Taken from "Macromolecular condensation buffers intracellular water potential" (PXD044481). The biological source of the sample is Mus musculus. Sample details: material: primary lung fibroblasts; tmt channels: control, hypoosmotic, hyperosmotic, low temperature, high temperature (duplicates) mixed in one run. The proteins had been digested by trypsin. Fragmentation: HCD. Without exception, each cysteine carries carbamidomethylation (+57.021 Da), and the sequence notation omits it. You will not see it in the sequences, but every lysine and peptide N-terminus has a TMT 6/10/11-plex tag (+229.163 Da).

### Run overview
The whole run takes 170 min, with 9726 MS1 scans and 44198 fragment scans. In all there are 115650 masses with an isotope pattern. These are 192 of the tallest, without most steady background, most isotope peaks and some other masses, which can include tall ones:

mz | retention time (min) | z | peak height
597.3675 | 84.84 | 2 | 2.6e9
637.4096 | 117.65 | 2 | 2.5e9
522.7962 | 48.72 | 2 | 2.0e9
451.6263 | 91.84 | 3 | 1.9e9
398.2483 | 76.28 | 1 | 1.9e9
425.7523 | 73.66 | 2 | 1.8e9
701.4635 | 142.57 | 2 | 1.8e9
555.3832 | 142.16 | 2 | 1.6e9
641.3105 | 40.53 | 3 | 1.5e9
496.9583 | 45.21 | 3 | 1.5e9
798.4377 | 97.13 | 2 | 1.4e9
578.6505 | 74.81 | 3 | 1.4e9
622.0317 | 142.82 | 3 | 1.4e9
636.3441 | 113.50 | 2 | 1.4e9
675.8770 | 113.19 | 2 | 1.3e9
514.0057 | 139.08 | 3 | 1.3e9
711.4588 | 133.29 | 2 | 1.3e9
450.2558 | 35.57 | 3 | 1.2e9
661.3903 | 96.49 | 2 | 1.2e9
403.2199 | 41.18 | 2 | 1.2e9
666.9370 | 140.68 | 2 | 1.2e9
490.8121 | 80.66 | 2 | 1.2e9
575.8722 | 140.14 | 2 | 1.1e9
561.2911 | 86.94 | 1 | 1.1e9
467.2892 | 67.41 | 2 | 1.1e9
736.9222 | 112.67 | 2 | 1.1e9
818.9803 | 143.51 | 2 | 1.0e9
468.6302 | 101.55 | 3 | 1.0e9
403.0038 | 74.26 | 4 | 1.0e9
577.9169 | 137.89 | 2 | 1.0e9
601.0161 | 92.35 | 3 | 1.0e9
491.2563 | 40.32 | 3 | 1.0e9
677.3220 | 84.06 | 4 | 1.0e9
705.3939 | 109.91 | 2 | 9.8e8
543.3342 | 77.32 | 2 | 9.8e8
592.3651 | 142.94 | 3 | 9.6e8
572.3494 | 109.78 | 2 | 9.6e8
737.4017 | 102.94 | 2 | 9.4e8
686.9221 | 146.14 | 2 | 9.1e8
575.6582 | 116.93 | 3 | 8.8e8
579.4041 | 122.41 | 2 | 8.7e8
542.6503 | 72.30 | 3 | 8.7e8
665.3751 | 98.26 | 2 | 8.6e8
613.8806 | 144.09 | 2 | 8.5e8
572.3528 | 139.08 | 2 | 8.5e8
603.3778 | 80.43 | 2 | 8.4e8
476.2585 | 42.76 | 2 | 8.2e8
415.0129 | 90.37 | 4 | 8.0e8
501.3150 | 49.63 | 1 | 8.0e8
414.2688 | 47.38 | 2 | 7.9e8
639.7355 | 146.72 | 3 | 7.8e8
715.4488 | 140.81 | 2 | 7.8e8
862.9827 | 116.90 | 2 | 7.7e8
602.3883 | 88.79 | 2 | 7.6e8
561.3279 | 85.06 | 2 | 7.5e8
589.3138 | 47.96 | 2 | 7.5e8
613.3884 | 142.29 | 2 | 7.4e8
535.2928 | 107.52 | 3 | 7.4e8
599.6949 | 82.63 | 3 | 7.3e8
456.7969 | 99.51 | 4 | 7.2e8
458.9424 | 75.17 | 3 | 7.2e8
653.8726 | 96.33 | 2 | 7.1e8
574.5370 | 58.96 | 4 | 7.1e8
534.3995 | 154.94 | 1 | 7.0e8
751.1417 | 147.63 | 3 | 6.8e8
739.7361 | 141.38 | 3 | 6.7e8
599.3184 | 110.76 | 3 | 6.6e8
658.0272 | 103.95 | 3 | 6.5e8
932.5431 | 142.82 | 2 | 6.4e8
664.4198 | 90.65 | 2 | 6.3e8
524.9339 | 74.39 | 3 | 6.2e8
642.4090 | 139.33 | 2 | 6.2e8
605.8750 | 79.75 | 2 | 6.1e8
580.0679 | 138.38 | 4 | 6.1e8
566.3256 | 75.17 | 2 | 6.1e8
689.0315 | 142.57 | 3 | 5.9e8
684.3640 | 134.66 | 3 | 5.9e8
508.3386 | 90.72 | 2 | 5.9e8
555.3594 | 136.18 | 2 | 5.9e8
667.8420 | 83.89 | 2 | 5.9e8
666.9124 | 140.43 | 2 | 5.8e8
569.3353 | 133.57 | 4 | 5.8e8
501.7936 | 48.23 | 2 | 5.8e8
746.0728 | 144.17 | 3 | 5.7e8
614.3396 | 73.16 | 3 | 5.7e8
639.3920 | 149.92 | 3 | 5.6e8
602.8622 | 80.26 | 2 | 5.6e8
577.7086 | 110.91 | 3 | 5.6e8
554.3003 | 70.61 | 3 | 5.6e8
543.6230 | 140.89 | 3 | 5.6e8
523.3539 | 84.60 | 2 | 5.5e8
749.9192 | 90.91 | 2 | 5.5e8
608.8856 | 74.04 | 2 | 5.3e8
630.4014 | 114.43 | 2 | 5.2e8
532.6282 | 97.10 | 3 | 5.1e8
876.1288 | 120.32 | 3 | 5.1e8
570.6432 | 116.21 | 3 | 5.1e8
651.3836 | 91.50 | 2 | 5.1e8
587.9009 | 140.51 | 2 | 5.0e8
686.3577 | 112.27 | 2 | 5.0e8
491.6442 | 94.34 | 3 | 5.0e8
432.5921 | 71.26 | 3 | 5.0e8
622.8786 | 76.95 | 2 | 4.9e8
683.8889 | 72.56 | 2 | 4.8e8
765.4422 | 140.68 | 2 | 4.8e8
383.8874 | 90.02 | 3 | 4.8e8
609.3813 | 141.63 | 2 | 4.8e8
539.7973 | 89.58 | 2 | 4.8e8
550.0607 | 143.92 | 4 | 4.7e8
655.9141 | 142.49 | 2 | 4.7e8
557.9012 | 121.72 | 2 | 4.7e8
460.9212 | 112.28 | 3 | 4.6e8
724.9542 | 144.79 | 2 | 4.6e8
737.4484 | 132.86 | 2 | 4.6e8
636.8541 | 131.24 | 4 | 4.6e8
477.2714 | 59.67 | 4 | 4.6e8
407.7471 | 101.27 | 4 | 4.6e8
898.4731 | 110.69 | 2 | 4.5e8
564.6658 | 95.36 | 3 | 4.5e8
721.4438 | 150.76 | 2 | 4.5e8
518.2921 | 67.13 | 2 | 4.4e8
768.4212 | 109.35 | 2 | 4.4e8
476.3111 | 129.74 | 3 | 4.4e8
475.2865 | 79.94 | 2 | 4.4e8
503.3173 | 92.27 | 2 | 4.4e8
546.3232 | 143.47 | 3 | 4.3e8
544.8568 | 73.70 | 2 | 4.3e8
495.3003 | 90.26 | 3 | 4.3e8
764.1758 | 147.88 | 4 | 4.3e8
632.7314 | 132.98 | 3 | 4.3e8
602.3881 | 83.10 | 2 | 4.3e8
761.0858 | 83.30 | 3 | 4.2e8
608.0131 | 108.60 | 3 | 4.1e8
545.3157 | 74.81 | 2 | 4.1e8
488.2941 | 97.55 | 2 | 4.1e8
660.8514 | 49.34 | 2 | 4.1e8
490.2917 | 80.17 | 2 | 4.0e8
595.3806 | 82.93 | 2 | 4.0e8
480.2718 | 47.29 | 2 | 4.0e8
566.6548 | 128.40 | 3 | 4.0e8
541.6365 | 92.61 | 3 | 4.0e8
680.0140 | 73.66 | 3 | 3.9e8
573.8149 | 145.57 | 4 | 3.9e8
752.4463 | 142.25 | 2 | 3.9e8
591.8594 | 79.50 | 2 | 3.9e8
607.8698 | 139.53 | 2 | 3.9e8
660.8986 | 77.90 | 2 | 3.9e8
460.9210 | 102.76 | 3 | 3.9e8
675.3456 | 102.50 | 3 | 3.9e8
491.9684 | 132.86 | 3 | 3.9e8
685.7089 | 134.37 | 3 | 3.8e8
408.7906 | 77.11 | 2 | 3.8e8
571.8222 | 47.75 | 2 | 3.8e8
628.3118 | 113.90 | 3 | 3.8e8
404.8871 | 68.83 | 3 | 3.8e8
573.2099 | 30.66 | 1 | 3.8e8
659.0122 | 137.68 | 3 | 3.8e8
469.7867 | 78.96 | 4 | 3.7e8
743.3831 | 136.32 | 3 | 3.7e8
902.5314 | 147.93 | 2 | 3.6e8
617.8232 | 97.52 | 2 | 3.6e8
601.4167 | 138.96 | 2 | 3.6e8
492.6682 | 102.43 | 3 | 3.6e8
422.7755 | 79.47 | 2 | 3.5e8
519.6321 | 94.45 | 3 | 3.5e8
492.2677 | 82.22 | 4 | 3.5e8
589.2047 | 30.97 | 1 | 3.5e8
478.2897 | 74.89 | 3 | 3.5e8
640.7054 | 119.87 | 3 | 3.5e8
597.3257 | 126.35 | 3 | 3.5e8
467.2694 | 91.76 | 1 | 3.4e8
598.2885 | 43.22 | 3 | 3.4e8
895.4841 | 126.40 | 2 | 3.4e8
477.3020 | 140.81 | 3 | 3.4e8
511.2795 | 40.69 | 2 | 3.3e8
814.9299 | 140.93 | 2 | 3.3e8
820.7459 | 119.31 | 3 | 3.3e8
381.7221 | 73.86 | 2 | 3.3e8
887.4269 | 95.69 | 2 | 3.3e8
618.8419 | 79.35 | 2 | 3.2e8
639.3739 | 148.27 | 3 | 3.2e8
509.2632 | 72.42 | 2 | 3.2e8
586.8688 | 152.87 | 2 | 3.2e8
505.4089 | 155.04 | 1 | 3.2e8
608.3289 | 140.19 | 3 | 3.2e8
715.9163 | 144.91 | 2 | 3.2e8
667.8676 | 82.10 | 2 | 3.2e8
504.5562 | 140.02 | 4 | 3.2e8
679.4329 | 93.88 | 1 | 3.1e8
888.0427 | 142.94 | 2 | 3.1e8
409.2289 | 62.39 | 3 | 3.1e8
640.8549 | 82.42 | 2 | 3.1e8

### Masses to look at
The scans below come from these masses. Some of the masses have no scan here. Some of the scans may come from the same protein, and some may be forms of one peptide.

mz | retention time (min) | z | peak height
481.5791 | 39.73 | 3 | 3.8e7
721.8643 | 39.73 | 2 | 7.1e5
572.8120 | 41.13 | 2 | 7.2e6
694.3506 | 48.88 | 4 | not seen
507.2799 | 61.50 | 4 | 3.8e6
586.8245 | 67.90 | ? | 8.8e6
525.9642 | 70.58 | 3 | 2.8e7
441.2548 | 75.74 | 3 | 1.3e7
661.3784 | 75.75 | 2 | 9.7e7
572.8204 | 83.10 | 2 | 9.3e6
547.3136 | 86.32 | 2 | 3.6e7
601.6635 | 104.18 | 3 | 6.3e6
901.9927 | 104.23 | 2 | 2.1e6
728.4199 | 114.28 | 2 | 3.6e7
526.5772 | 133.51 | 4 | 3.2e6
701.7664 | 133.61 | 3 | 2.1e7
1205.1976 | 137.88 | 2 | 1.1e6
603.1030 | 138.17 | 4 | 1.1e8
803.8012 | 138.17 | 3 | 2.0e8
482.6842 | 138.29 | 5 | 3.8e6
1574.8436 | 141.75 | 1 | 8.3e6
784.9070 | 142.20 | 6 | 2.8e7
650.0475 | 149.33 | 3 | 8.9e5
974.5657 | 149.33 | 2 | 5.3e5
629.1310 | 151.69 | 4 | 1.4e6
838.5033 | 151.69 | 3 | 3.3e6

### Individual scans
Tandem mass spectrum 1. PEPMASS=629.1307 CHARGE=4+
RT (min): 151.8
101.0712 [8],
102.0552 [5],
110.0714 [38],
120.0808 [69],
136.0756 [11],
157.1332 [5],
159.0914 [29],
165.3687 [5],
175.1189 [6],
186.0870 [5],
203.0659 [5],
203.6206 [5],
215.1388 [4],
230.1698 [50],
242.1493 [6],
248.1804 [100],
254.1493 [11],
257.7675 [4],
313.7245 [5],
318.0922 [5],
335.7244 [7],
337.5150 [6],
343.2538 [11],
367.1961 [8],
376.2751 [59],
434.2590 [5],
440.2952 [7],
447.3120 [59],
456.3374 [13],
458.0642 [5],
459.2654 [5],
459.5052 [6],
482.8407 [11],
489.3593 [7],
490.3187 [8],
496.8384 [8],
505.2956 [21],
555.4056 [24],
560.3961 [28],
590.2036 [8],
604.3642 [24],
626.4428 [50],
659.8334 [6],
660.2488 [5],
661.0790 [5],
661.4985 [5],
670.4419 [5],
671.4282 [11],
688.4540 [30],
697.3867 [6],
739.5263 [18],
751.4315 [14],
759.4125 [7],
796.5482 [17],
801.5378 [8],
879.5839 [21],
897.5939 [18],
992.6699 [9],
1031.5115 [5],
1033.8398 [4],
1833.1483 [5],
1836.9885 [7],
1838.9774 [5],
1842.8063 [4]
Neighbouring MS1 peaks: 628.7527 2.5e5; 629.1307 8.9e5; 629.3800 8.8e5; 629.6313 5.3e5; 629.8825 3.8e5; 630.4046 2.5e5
First choice: LLVALGTLISDDSNAIQLAK, probability 99%
Annotation: 376.2751 y1, 447.3120 y2, 560.3961 y3, 688.4540 y4, 801.5378 y5, 343.2538 b1, 456.3374 b2, 555.4056 b3, 626.4428 b4, 739.5263 b5, 796.5482 b6, 897.5939 b7, 670.4419 y4-H2O, 671.4282 y4-NH3, 879.5839 b7-H2O, 992.6699 b8-H2O, 242.1493 internal ALG, 318.0922 internal SDD, 101.0712 Q immonium, 230.1698 whole tag

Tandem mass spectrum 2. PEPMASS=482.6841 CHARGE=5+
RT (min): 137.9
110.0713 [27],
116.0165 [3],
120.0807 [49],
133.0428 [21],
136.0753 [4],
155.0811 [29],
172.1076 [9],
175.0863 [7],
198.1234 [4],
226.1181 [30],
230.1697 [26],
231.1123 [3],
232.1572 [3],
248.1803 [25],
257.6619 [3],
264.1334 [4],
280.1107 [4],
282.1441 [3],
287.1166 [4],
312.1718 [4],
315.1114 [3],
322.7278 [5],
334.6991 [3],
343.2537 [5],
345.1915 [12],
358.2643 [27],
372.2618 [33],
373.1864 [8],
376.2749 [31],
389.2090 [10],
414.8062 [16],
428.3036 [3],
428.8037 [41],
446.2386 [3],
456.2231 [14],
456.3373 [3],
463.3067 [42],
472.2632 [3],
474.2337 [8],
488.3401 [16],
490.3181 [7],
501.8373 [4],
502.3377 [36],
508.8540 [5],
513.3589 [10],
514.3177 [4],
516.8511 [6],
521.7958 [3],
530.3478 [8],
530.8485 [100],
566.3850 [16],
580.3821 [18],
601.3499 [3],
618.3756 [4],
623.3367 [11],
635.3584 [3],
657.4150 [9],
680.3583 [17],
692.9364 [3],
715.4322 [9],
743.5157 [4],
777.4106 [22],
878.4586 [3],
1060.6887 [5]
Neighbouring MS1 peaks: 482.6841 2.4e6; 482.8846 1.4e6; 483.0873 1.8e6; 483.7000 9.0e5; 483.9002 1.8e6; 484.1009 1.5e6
First choice: KGVLFGVPGAFTPGCSK, probability 99%
Annotation: 376.2749 y1, 463.3067 y2, 232.1572 y2^2+, 623.3367 y3, 312.1718 y3^2+, 680.3583 y4, 777.4106 y5, 389.2090 y5^2+, 878.4586 y6, 322.7278 b2^2+, 743.5157 b3, 372.2618 b3^2+, 428.8037 b4^2+, 502.3377 b5^2+, 1060.6887 b6, 530.8485 b6^2+, 580.3821 b7^2+, 657.4150 b9^2+, 692.9364 b10^2+, 358.2643 y1-H2O, 155.0811 internal PG, 226.1181 internal PGA, 315.1114 internal PGC, 373.1864 internal PGAF, 474.2337 internal PGAFT, 120.0807 F immonium, 133.0428 C(cam) immonium, 230.1697 whole tag

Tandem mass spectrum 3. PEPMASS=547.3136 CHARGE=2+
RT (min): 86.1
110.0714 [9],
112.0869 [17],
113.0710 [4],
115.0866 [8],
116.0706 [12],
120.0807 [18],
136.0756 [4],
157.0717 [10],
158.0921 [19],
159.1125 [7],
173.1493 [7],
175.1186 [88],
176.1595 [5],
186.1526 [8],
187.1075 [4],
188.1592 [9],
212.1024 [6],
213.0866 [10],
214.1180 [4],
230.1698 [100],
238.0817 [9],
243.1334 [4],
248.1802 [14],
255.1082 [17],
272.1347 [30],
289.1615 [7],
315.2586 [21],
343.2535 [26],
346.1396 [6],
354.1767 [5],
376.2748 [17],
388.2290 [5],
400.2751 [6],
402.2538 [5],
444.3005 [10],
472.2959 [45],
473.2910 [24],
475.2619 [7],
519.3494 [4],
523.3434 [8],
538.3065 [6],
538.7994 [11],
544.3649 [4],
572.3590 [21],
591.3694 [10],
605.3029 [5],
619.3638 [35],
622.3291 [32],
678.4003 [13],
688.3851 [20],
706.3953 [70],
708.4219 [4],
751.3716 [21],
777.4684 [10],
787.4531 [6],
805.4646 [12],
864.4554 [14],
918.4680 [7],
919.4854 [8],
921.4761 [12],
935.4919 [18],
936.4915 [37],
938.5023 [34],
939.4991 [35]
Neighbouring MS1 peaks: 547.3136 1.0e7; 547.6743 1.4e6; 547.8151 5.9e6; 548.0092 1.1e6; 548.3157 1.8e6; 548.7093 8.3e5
First choice: LEFSVNR, probability 99%
Annotation: 175.1186 y1, 289.1615 y2, 388.2290 y3, 475.2619 y4, 622.3291 y5, 751.3716 y6, 343.2535 b1, 472.2959 b2, 619.3638 b3, 706.3953 b4, 805.4646 b5, 158.0921 y1-NH3, 272.1347 y2-NH3, 605.3029 y5-NH3, 688.3851 b4-H2O, 787.4531 b5-H2O, 315.2586 a1, 444.3005 a2, 591.3694 a3, 678.4003 a4, 777.4684 a5, 538.3065 parent-H2O^2+, 538.7994 parent-NH3^2+, 159.1125 internal SV-CO, 187.1075 internal SV, 214.1180 internal VN, 112.0869 R-NH3 immonium, 120.0807 F immonium, 230.1698 whole tag

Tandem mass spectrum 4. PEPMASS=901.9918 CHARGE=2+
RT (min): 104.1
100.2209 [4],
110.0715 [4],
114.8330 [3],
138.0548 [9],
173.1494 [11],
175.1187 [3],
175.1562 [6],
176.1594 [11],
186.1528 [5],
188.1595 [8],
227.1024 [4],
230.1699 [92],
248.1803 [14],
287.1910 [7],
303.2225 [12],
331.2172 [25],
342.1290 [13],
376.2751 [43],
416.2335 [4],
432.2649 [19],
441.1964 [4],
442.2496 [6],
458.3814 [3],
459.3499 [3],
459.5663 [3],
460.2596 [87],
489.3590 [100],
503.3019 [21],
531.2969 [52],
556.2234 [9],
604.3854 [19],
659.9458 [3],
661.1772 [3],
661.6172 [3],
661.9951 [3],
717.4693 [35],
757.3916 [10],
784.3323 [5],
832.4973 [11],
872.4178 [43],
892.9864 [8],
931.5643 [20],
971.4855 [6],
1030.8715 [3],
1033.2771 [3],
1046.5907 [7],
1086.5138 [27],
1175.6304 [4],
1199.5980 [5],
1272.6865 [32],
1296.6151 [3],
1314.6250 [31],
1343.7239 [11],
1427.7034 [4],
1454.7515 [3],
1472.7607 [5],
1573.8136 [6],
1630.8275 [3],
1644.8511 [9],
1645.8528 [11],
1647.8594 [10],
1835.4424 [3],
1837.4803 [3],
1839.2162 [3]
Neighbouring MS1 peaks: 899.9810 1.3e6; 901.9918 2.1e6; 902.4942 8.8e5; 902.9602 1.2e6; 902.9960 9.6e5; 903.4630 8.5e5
First choice: TEAPEDVDLDLK, probability 99%
Annotation: 376.2751 y1, 489.3590 y2, 604.3854 y3, 717.4693 y4, 832.4973 y5, 931.5643 y6, 1046.5907 y7, 1175.6304 y8, 1272.6865 y9, 1343.7239 y10, 1472.7607 y11, 331.2172 b1, 460.2596 b2, 531.2969 b3, 757.3916 b5, 872.4178 b6, 971.4855 b7, 1086.5138 b8, 1199.5980 b9, 1314.6250 b10, 1427.7034 b11, 1454.7515 y11-H2O, 442.2496 b2-H2O, 1296.6151 b10-H2O, 303.2225 a1, 432.2649 a2, 503.3019 a3, 892.9864 parent-H2O^2+, 227.1024 internal PE, 342.1290 internal PED, 441.1964 internal PEDV, 556.2234 internal PEDVD, 230.1699 whole tag

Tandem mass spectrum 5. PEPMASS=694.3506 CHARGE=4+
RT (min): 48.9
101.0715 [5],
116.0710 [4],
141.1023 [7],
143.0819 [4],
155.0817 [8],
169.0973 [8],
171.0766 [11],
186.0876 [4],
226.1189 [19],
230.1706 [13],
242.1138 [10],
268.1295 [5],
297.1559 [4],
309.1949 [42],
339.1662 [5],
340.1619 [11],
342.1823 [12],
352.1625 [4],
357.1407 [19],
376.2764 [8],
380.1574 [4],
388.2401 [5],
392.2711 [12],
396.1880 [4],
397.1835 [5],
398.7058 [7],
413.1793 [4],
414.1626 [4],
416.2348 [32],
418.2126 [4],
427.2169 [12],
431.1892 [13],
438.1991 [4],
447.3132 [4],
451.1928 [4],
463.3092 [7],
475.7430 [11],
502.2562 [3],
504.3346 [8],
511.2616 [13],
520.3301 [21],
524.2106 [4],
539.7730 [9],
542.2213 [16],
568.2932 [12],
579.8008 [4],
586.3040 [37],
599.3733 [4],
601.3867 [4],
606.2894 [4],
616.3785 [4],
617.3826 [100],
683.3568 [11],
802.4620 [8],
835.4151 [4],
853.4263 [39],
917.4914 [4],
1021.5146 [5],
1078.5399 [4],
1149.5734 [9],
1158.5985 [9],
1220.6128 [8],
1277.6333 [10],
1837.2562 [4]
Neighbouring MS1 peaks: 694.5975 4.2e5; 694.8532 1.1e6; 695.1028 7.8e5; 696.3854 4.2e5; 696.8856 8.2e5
First choice: unknown

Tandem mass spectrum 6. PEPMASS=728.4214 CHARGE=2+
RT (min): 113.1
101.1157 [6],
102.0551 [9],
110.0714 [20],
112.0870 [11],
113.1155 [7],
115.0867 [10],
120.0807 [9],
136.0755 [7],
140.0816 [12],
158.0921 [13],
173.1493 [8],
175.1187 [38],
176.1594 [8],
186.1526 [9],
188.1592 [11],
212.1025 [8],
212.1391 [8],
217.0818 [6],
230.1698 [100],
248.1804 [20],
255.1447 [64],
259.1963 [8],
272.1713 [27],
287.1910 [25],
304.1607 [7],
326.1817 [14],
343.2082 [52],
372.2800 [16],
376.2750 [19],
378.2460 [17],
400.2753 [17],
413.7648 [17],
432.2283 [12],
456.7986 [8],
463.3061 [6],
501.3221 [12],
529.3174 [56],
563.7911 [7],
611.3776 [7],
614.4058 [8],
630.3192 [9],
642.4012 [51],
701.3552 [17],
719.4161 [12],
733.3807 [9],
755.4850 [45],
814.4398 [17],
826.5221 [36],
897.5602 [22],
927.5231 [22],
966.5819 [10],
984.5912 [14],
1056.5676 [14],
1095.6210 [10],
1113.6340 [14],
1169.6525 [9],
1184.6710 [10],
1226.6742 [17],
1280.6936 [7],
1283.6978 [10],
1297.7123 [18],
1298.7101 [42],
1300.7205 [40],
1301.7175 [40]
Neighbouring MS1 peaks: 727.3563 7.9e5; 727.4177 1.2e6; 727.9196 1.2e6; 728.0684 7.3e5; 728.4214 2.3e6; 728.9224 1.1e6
First choice: GLELLAASEAPR, probability 99%
Annotation: 175.1187 y1, 272.1713 y2, 343.2082 y3, 630.3192 y6, 701.3552 y7, 814.4398 y8, 927.5231 y9, 1056.5676 y10, 1169.6525 y11, 287.1910 b1, 400.2753 b2, 529.3174 b3, 642.4012 b4, 755.4850 b5, 826.5221 b6, 897.5602 b7, 984.5912 b8, 1113.6340 b9, 1184.6710 b10, 158.0921 y1-NH3, 255.1447 y2-NH3, 326.1817 y3-NH3, 966.5819 b8-H2O, 1095.6210 b9-H2O, 259.1963 a1, 372.2800 a2, 501.3221 a3, 614.4058 a4, 719.4161 parent-H2O^2+, 217.0818 internal SE, 102.0551 E immonium, 112.0870 R-NH3 immonium, 230.1698 whole tag

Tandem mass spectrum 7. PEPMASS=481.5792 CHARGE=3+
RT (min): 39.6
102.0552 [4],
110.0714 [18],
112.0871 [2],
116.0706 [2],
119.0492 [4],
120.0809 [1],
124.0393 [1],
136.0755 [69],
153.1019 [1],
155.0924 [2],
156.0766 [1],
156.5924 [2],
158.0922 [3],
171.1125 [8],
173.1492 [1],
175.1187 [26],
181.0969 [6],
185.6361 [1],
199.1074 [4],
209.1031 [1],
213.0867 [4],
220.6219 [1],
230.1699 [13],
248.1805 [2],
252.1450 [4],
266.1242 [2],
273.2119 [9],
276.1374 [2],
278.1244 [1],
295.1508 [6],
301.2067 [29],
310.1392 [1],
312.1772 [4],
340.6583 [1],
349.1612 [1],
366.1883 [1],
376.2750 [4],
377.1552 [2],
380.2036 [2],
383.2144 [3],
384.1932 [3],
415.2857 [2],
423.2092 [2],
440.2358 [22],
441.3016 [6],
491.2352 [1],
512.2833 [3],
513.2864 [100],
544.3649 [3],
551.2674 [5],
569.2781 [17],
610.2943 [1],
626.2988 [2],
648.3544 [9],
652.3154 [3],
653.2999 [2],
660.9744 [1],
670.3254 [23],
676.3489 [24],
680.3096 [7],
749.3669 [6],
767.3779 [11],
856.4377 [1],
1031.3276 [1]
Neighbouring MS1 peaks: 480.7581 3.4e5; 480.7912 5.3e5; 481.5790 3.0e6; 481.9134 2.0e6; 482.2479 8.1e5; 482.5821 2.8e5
First choice: APDYPTEGAHR, probability 99%
Annotation: 175.1187 y1, 312.1772 y2, 156.5924 y2^2+, 383.2144 y3, 440.2358 y4, 220.6219 y4^2+, 569.2781 y5, 670.3254 y6, 767.3779 y7, 384.1932 y7^2+, 349.1612 y9^3+, 301.2067 b1, 513.2864 b3, 676.3489 b4, 158.0922 y1-NH3, 295.1508 y2-NH3, 366.1883 y3-NH3, 423.2092 y4-NH3, 551.2674 y5-H2O, 276.1374 y5-H2O^2+, 652.3154 y6-H2O, 653.2999 y6-NH3, 749.3669 y7-H2O, 856.4377 b6-H2O, 273.2119 a1, 648.3544 a4, 171.1125 internal PT-CO, 181.0969 internal PT-H2O, 199.1074 internal PT, 209.1031 internal AH, 213.0867 internal PD, 266.1242 internal GAH, 102.0552 E immonium, 110.0714 H immonium, 112.0871 R-NH3 immonium, 136.0755 Y immonium, 230.1699 whole tag

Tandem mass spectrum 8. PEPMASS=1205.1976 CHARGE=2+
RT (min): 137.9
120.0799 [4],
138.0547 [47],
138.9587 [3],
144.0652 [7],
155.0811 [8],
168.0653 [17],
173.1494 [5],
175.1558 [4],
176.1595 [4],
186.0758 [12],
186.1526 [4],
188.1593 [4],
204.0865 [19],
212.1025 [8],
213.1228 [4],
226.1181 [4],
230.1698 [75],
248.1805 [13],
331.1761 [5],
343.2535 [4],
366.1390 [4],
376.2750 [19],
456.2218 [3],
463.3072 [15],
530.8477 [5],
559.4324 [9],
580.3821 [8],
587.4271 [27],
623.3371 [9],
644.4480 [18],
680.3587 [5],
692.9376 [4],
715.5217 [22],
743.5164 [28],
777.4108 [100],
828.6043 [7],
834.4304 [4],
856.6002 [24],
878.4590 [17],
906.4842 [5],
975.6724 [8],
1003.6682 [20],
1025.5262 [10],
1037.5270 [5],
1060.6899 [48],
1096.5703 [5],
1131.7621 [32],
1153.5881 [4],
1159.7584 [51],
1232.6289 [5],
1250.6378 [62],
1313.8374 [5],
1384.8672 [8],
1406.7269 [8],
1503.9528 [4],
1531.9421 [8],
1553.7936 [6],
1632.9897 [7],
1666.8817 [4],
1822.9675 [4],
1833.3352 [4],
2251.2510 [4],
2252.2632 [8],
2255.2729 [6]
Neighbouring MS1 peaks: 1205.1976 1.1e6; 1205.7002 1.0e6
Same neutral mass as scan 2, at another charge and at about the same time. The peaks in common include that scan's b6, b10^2+, y1, y2, y3, y4, y5 and y6.
First choice: KGVLFGVPGAFTPGCSK, probability 99%
Annotation: 376.2750 y1, 463.3072 y2, 623.3371 y3, 680.3587 y4, 777.4108 y5, 878.4590 y6, 1025.5262 y7, 1096.5703 y8, 1153.5881 y9, 1250.6378 y10, 1406.7269 y12, 1553.7936 y13, 1666.8817 y14, 1822.9675 y16, 587.4271 b1, 644.4480 b2, 743.5164 b3, 856.6002 b4, 1003.6682 b5, 1060.6899 b6, 1159.7584 b7, 1313.8374 b9, 1384.8672 b10, 692.9376 b10^2+, 1531.9421 b11, 1632.9897 b12, 1232.6289 y10-H2O, 559.4324 a1, 715.5217 a3, 828.6043 a4, 975.6724 a5, 1131.7621 a7, 155.0811 internal PG, 226.1181 internal PGA, 120.0799 F immonium, 230.1698 whole tag

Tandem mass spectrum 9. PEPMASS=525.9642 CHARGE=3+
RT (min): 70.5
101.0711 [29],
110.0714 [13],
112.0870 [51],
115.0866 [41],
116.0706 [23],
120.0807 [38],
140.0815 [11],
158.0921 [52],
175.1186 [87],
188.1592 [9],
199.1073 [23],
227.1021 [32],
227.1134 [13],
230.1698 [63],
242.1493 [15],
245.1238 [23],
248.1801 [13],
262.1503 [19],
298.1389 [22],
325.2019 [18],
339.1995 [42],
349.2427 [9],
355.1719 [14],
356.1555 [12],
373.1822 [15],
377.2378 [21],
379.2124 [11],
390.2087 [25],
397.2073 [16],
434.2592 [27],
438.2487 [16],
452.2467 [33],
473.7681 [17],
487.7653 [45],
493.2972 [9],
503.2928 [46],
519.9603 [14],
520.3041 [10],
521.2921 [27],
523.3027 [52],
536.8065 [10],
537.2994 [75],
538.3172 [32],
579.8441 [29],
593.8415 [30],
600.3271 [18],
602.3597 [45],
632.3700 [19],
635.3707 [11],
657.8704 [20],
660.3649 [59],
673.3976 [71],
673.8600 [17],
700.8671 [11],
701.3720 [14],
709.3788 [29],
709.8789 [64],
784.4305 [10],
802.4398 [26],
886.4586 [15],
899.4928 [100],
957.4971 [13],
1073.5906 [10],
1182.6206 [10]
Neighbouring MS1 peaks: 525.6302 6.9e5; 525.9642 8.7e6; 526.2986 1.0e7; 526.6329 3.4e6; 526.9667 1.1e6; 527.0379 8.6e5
First choice: FGSRPEAVIQSR, probability 99%
Annotation: 175.1186 y1, 262.1503 y2, 390.2087 y3, 503.2928 y4, 602.3597 y5, 673.3976 y6, 802.4398 y7, 899.4928 y8, 600.3271 y11^2+, 377.2378 b1, 434.2592 b2, 521.2921 b3, 339.1995 b4^2+, 452.2467 b6^2+, 487.7653 b7^2+, 1073.5906 b8, 537.2994 b8^2+, 593.8415 b9^2+, 657.8704 b10^2+, 158.0921 y1-NH3, 245.1238 y2-NH3, 373.1822 y3-NH3, 784.4305 y7-H2O, 1182.6206 y11-NH3, 660.3649 b4-NH3, 379.2124 b5-NH3^2+, 886.4586 b6-NH3, 957.4971 b7-NH3, 349.2427 a1, 493.2972 a3, 519.9603 parent-H2O^3+, 199.1073 internal PE-CO, 227.1021 internal PE, 242.1493 internal IQ, 298.1389 internal PEA, 397.2073 internal PEAV, 101.0711 Q immonium, 112.0870 R-NH3 immonium, 120.0807 F immonium, 230.1698 whole tag

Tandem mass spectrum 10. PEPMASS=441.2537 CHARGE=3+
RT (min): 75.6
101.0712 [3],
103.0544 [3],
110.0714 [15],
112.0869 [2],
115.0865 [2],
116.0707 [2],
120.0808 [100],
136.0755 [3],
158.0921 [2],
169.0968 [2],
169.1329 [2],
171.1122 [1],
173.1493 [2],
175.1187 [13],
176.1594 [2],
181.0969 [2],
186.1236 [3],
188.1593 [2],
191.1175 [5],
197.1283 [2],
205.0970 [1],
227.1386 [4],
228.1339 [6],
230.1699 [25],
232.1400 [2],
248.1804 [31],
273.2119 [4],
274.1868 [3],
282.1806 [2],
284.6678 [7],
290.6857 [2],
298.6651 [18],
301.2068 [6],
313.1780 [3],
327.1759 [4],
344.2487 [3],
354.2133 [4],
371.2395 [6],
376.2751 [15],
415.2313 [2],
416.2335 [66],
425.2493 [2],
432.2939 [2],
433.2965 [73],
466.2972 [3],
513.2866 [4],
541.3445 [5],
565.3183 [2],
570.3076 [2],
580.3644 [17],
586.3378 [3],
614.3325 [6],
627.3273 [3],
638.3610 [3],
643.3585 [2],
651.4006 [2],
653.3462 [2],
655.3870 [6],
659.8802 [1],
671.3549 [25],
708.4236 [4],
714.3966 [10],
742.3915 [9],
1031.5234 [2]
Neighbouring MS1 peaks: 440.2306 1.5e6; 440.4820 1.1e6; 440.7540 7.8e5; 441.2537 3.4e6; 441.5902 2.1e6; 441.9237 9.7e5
First choice: ADPTGAFGK, probability 99%
Annotation: 376.2751 y1, 433.2965 y2, 580.3644 y3, 290.6857 y3^2+, 651.4006 y4, 708.4236 y5, 301.2068 b1, 416.2335 b2, 513.2866 b3, 614.3325 b4, 671.3549 b5, 742.3915 b6, 653.3462 b5-H2O, 273.2119 a1, 586.3378 a4, 643.3585 a5, 714.3966 a6, 205.0970 internal FG, 120.0808 F immonium, 230.1699 whole tag

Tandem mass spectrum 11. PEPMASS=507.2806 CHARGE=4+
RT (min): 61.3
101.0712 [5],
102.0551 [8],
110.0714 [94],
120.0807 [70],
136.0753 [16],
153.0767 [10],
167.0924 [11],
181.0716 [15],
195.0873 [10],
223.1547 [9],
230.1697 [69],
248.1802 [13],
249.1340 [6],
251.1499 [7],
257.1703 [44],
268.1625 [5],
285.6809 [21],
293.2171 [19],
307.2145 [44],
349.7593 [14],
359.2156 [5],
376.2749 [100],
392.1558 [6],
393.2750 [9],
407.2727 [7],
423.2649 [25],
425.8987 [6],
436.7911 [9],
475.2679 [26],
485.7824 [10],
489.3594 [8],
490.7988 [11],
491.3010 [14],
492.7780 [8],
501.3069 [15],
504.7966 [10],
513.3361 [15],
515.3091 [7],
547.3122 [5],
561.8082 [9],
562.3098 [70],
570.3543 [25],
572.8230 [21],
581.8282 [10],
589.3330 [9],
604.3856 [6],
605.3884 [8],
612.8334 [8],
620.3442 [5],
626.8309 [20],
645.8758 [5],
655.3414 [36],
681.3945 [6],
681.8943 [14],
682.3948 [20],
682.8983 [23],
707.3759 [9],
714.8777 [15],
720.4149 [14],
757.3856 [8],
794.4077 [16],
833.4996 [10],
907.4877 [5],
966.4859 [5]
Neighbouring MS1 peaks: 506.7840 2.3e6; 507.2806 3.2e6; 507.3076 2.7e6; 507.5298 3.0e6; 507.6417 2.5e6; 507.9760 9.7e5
First choice: SKGNYDEGFGHK, probability 99%
Annotation: 376.2749 y1, 513.3361 y2, 257.1703 y2^2+, 570.3543 y3, 285.6809 y3^2+, 359.2156 y4^2+, 423.2649 b4^2+, 504.7966 b5^2+, 562.3098 b6^2+, 626.8309 b7^2+, 655.3414 b8^2+, 757.3856 b10^2+, 167.0924 internal GH-CO, 195.0873 internal GH, 102.0551 E immonium, 110.0714 H immonium, 120.0807 F immonium, 136.0753 Y immonium, 230.1697 whole tag

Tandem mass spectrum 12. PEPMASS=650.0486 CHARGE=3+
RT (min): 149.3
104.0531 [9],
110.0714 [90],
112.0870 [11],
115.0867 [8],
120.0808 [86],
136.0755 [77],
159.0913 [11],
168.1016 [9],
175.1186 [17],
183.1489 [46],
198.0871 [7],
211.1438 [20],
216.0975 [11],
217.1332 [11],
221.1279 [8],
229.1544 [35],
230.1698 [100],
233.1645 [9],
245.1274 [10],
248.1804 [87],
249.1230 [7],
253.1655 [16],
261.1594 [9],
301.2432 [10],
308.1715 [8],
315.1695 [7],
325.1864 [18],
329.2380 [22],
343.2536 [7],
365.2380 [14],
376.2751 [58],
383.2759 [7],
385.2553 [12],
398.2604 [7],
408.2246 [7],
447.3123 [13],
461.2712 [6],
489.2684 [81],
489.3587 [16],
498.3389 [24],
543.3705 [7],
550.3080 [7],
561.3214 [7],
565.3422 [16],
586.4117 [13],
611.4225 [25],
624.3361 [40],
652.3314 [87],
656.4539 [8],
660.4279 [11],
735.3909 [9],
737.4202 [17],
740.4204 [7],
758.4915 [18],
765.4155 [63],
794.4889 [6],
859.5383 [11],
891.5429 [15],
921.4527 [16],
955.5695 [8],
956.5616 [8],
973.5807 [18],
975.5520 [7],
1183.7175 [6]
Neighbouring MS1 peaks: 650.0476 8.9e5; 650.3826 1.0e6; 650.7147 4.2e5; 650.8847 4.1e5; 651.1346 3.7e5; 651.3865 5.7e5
First choice: VCYLPLNTFLLRPL, probability 99%
Annotation: 229.1544 y2, 385.2553 y3, 498.3389 y4, 611.4225 y5, 758.4915 y6, 859.5383 y7, 973.5807 y8, 1183.7175 y10, 329.2380 b1, 489.2684 b2, 652.3314 b3, 765.4155 b4, 975.5520 b6, 211.1438 y2-H2O, 955.5695 y8-H2O, 956.5616 y8-NH3, 301.2432 a1, 461.2712 a2, 624.3361 a3, 737.4202 a4, 198.0871 internal NT-H2O, 216.0975 internal NT, 221.1279 internal TF-CO, 233.1645 internal FL-CO, 249.1230 internal TF, 261.1594 internal FL, 325.1864 internal PLN, 383.2759 internal LLR, 112.0870 R-NH3 immonium, 120.0808 F immonium, 136.0755 Y immonium, 230.1698 whole tag

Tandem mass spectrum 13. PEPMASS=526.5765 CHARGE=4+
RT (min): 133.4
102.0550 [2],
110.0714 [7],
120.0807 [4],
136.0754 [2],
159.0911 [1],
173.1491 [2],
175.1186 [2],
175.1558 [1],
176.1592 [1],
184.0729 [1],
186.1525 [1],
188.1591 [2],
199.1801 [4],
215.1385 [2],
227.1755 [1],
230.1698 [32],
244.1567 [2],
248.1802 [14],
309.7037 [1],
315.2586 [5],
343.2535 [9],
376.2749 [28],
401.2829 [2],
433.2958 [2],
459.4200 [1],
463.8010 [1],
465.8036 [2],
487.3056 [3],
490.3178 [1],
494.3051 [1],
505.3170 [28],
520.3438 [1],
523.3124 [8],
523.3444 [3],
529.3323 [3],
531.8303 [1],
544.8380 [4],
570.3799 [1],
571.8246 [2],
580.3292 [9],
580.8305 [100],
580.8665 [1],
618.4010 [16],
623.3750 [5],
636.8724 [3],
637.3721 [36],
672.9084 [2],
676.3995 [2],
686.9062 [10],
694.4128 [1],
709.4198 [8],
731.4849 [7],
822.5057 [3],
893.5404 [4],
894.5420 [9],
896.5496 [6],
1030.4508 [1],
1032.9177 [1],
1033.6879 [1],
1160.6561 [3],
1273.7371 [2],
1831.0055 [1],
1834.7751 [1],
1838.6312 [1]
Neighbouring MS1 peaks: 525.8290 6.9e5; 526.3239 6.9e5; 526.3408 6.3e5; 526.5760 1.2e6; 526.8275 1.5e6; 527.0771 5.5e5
First choice: KLTEDDLVLLEK, probability 99%
Annotation: 376.2749 y1, 505.3170 y2, 618.4010 y3, 309.7037 y3^2+, 731.4849 y4, 401.2829 b3^2+, 465.8036 b4^2+, 523.3124 b5^2+, 1160.6561 b6, 580.8305 b6^2+, 1273.7371 b7, 637.3721 b7^2+, 686.9062 b8^2+, 487.3056 y2-H2O, 244.1567 y2-H2O^2+, 571.8246 b6-H2O^2+, 199.1801 internal LL-CO, 215.1385 internal LT, 227.1755 internal LL, 102.0550 E immonium, 230.1698 whole tag

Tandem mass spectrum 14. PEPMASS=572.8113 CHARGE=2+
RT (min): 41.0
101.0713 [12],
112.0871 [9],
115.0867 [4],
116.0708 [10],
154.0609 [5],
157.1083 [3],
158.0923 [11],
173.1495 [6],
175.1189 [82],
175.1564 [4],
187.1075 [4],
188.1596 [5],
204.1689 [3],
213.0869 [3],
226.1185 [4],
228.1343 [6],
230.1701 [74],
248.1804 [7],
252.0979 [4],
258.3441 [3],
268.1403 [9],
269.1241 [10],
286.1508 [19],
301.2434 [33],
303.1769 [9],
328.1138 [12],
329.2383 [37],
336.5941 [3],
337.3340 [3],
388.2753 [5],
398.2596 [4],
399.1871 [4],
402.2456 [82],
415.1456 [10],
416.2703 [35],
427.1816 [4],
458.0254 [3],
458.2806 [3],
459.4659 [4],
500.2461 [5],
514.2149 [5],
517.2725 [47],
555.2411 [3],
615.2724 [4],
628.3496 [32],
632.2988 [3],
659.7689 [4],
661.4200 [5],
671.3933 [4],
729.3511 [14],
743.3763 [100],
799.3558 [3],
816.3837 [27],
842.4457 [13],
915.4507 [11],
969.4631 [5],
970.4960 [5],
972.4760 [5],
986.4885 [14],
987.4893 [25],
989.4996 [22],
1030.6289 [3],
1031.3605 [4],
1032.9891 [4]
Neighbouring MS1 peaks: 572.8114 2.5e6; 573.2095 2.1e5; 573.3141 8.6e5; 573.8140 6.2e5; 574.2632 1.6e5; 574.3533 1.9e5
First choice: VSPDDVQR, probability 99%
Annotation: 175.1189 y1, 303.1769 y2, 402.2456 y3, 517.2725 y4, 632.2988 y5, 729.3511 y6, 816.3837 y7, 329.2383 b1, 416.2703 b2, 628.3496 b4, 743.3763 b5, 842.4457 b6, 970.4960 b7, 157.1083 y1-H2O, 158.0923 y1-NH3, 286.1508 y2-NH3, 500.2461 y4-NH3, 615.2724 y5-NH3, 799.3558 y7-NH3, 398.2596 b2-H2O, 301.2434 a1, 388.2753 a2, 213.0869 internal PD, 228.1343 internal VQ, 328.1138 internal PDD, 415.1456 internal SPDD, 427.1816 internal PDDV, 555.2411 internal PDDVQ, 101.0713 Q immonium, 112.0871 R-NH3 immonium, 230.1701 whole tag

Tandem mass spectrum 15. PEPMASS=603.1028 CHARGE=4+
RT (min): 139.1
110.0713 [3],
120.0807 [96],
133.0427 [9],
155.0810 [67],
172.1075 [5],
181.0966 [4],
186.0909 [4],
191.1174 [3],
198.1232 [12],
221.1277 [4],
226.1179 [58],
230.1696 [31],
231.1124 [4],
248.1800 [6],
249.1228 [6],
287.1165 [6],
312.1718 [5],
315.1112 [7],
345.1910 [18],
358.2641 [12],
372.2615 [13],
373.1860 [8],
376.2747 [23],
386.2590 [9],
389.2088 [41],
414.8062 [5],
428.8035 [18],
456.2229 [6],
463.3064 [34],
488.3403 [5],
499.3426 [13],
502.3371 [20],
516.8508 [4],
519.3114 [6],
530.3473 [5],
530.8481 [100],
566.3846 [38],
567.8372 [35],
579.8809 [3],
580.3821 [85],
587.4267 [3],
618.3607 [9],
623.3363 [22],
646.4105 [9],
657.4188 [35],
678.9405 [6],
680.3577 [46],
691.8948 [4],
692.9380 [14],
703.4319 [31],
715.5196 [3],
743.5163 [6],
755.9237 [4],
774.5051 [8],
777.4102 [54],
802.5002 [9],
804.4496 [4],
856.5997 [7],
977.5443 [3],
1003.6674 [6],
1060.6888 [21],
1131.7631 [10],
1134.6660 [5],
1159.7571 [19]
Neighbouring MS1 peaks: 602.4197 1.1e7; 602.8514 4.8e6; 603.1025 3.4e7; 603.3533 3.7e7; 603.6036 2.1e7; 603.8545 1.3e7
The same neutral mass as scan 8, in a different charge state. Recurring here: that scan's b6, b7, b10^2+, y1, y2, y3, y4 and y5.
First choice: KGVLFGVPGAFTPGCSK, probability 99%
Annotation: 376.2747 y1, 463.3064 y2, 623.3363 y3, 312.1718 y3^2+, 680.3577 y4, 777.4102 y5, 389.2088 y5^2+, 587.4267 b1, 743.5163 b3, 372.2615 b3^2+, 856.5997 b4, 428.8035 b4^2+, 1003.6674 b5, 502.3371 b5^2+, 1060.6888 b6, 530.8481 b6^2+, 1159.7571 b7, 580.3821 b7^2+, 657.4188 b9^2+, 692.9380 b10^2+, 358.2641 y1-H2O, 715.5196 a3, 1131.7631 a7, 155.0810 internal PG, 221.1277 internal FT-CO, 226.1179 internal PGA, 231.1124 internal FT-H2O, 249.1228 internal FT, 315.1112 internal PGC, 373.1860 internal PGAF, 120.0807 F immonium, 133.0427 C(cam) immonium, 230.1696 whole tag

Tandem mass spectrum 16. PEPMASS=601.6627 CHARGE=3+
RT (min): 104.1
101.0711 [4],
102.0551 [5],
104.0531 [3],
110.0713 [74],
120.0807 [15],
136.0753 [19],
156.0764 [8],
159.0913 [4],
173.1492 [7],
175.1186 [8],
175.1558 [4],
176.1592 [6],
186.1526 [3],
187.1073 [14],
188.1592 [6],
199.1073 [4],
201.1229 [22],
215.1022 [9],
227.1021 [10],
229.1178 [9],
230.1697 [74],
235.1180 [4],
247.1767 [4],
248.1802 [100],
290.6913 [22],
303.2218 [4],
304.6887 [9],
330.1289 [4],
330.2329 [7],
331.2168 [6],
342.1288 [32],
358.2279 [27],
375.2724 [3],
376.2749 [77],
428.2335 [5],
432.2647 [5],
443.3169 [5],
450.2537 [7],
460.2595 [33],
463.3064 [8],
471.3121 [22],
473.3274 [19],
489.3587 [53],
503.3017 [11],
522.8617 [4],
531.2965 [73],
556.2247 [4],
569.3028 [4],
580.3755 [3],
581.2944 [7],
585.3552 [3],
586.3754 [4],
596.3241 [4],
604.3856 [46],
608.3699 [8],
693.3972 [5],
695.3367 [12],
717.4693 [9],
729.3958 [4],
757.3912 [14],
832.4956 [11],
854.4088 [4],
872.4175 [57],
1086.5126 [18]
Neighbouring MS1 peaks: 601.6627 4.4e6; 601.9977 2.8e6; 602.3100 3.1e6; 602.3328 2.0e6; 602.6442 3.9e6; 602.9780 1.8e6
Same neutral mass as scan 4, in a different charge state and at about the same time. Recurring here: that scan's b5, b6, b8, y1, y2, y3, y4 and y5.
First choice: TEAPEDVDLDLK, probability 99%
Annotation: 376.2749 y1, 489.3587 y2, 604.3856 y3, 717.4693 y4, 832.4956 y5, 331.2168 b1, 460.2595 b2, 531.2965 b3, 757.3912 b5, 872.4175 b6, 1086.5126 b8, 586.3754 y3-H2O, 854.4088 b6-H2O, 303.2218 a1, 432.2647 a2, 503.3017 a3, 729.3958 a5, 330.1289 internal DVD, 342.1288 internal PED, 556.2247 internal PEDVD, 102.0551 E immonium, 230.1697 whole tag

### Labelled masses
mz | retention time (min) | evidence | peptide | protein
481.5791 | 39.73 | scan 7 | APDYPTEGAHR | Nif3l1
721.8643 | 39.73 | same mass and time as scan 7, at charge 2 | APDYPTEGAHR | Nif3l1
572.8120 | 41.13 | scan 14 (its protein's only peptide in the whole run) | VSPDDVQR | Eif2ak2 (rests on one peptide)
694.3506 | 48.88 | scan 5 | unlabelled | -
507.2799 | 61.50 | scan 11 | SKGNYDEGFGHK | Lima1 (or a close relative)
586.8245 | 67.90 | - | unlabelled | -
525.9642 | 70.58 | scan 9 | FGSRPEAVIQSR | Lima1
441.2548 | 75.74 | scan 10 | ADPTGAFGK | Prdx5
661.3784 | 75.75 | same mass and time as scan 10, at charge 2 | ADPTGAFGK | Prdx5
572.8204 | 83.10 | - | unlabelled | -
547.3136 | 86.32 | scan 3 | LEFSVNR | Nif3l1
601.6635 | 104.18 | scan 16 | TEAPEDVDLDLK | Lima1
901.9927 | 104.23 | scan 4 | TEAPEDVDLDLK | Lima1
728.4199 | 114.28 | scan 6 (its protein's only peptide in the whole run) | GLELLAASEAPR | Rps19bp1 (rests on one peptide)
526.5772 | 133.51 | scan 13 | KLTEDDLVLLEK | Plaa
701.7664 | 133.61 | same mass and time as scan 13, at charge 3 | KLTEDDLVLLEK | Plaa
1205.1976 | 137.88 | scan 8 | KGVLFGVPGAFTPGCSK | Prdx5
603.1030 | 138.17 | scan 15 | KGVLFGVPGAFTPGCSK | Prdx5
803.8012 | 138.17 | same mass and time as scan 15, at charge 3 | KGVLFGVPGAFTPGCSK | Prdx5
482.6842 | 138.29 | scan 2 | KGVLFGVPGAFTPGCSK | Prdx5
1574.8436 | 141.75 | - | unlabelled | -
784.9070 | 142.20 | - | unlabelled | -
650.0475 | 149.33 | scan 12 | VCYLPLNTFLLRPL | Farp1
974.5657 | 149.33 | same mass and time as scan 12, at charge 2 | VCYLPLNTFLLRPL | Farp1
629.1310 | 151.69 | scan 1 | LLVALGTLISDDSNAIQLAK | Plaa
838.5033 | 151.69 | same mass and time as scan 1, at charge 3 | LLVALGTLISDDSNAIQLAK | Plaa

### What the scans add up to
- Scans 1 and 13: 2 peptides of Phospholipase A-2-activating protein (Plaa, P27612). These scans cover residues 567-578 and 744-763 of its 794 residues.
- Scans 2, 8, 10 and 15: 2 peptides of Peroxiredoxin-5, mitochondrial (Prdx5, P99029). These scans cover residues 82-98 and 147-155 of its 210 residues.
- Scans 3 and 7: 2 peptides of NIF3-like protein 1 (Nif3l1, Q9EQ80). These scans cover residues 157-174 of its 376 residues.
- Scans 4, 9, 11 and 16: 3 peptides of LIM domain and actin-binding protein 1 (Lima1, Q9ERG0). These scans cover residues 130-141, 446-457 and 563-574 of its 753 residues. 1 of the peptides could also come from a close relative.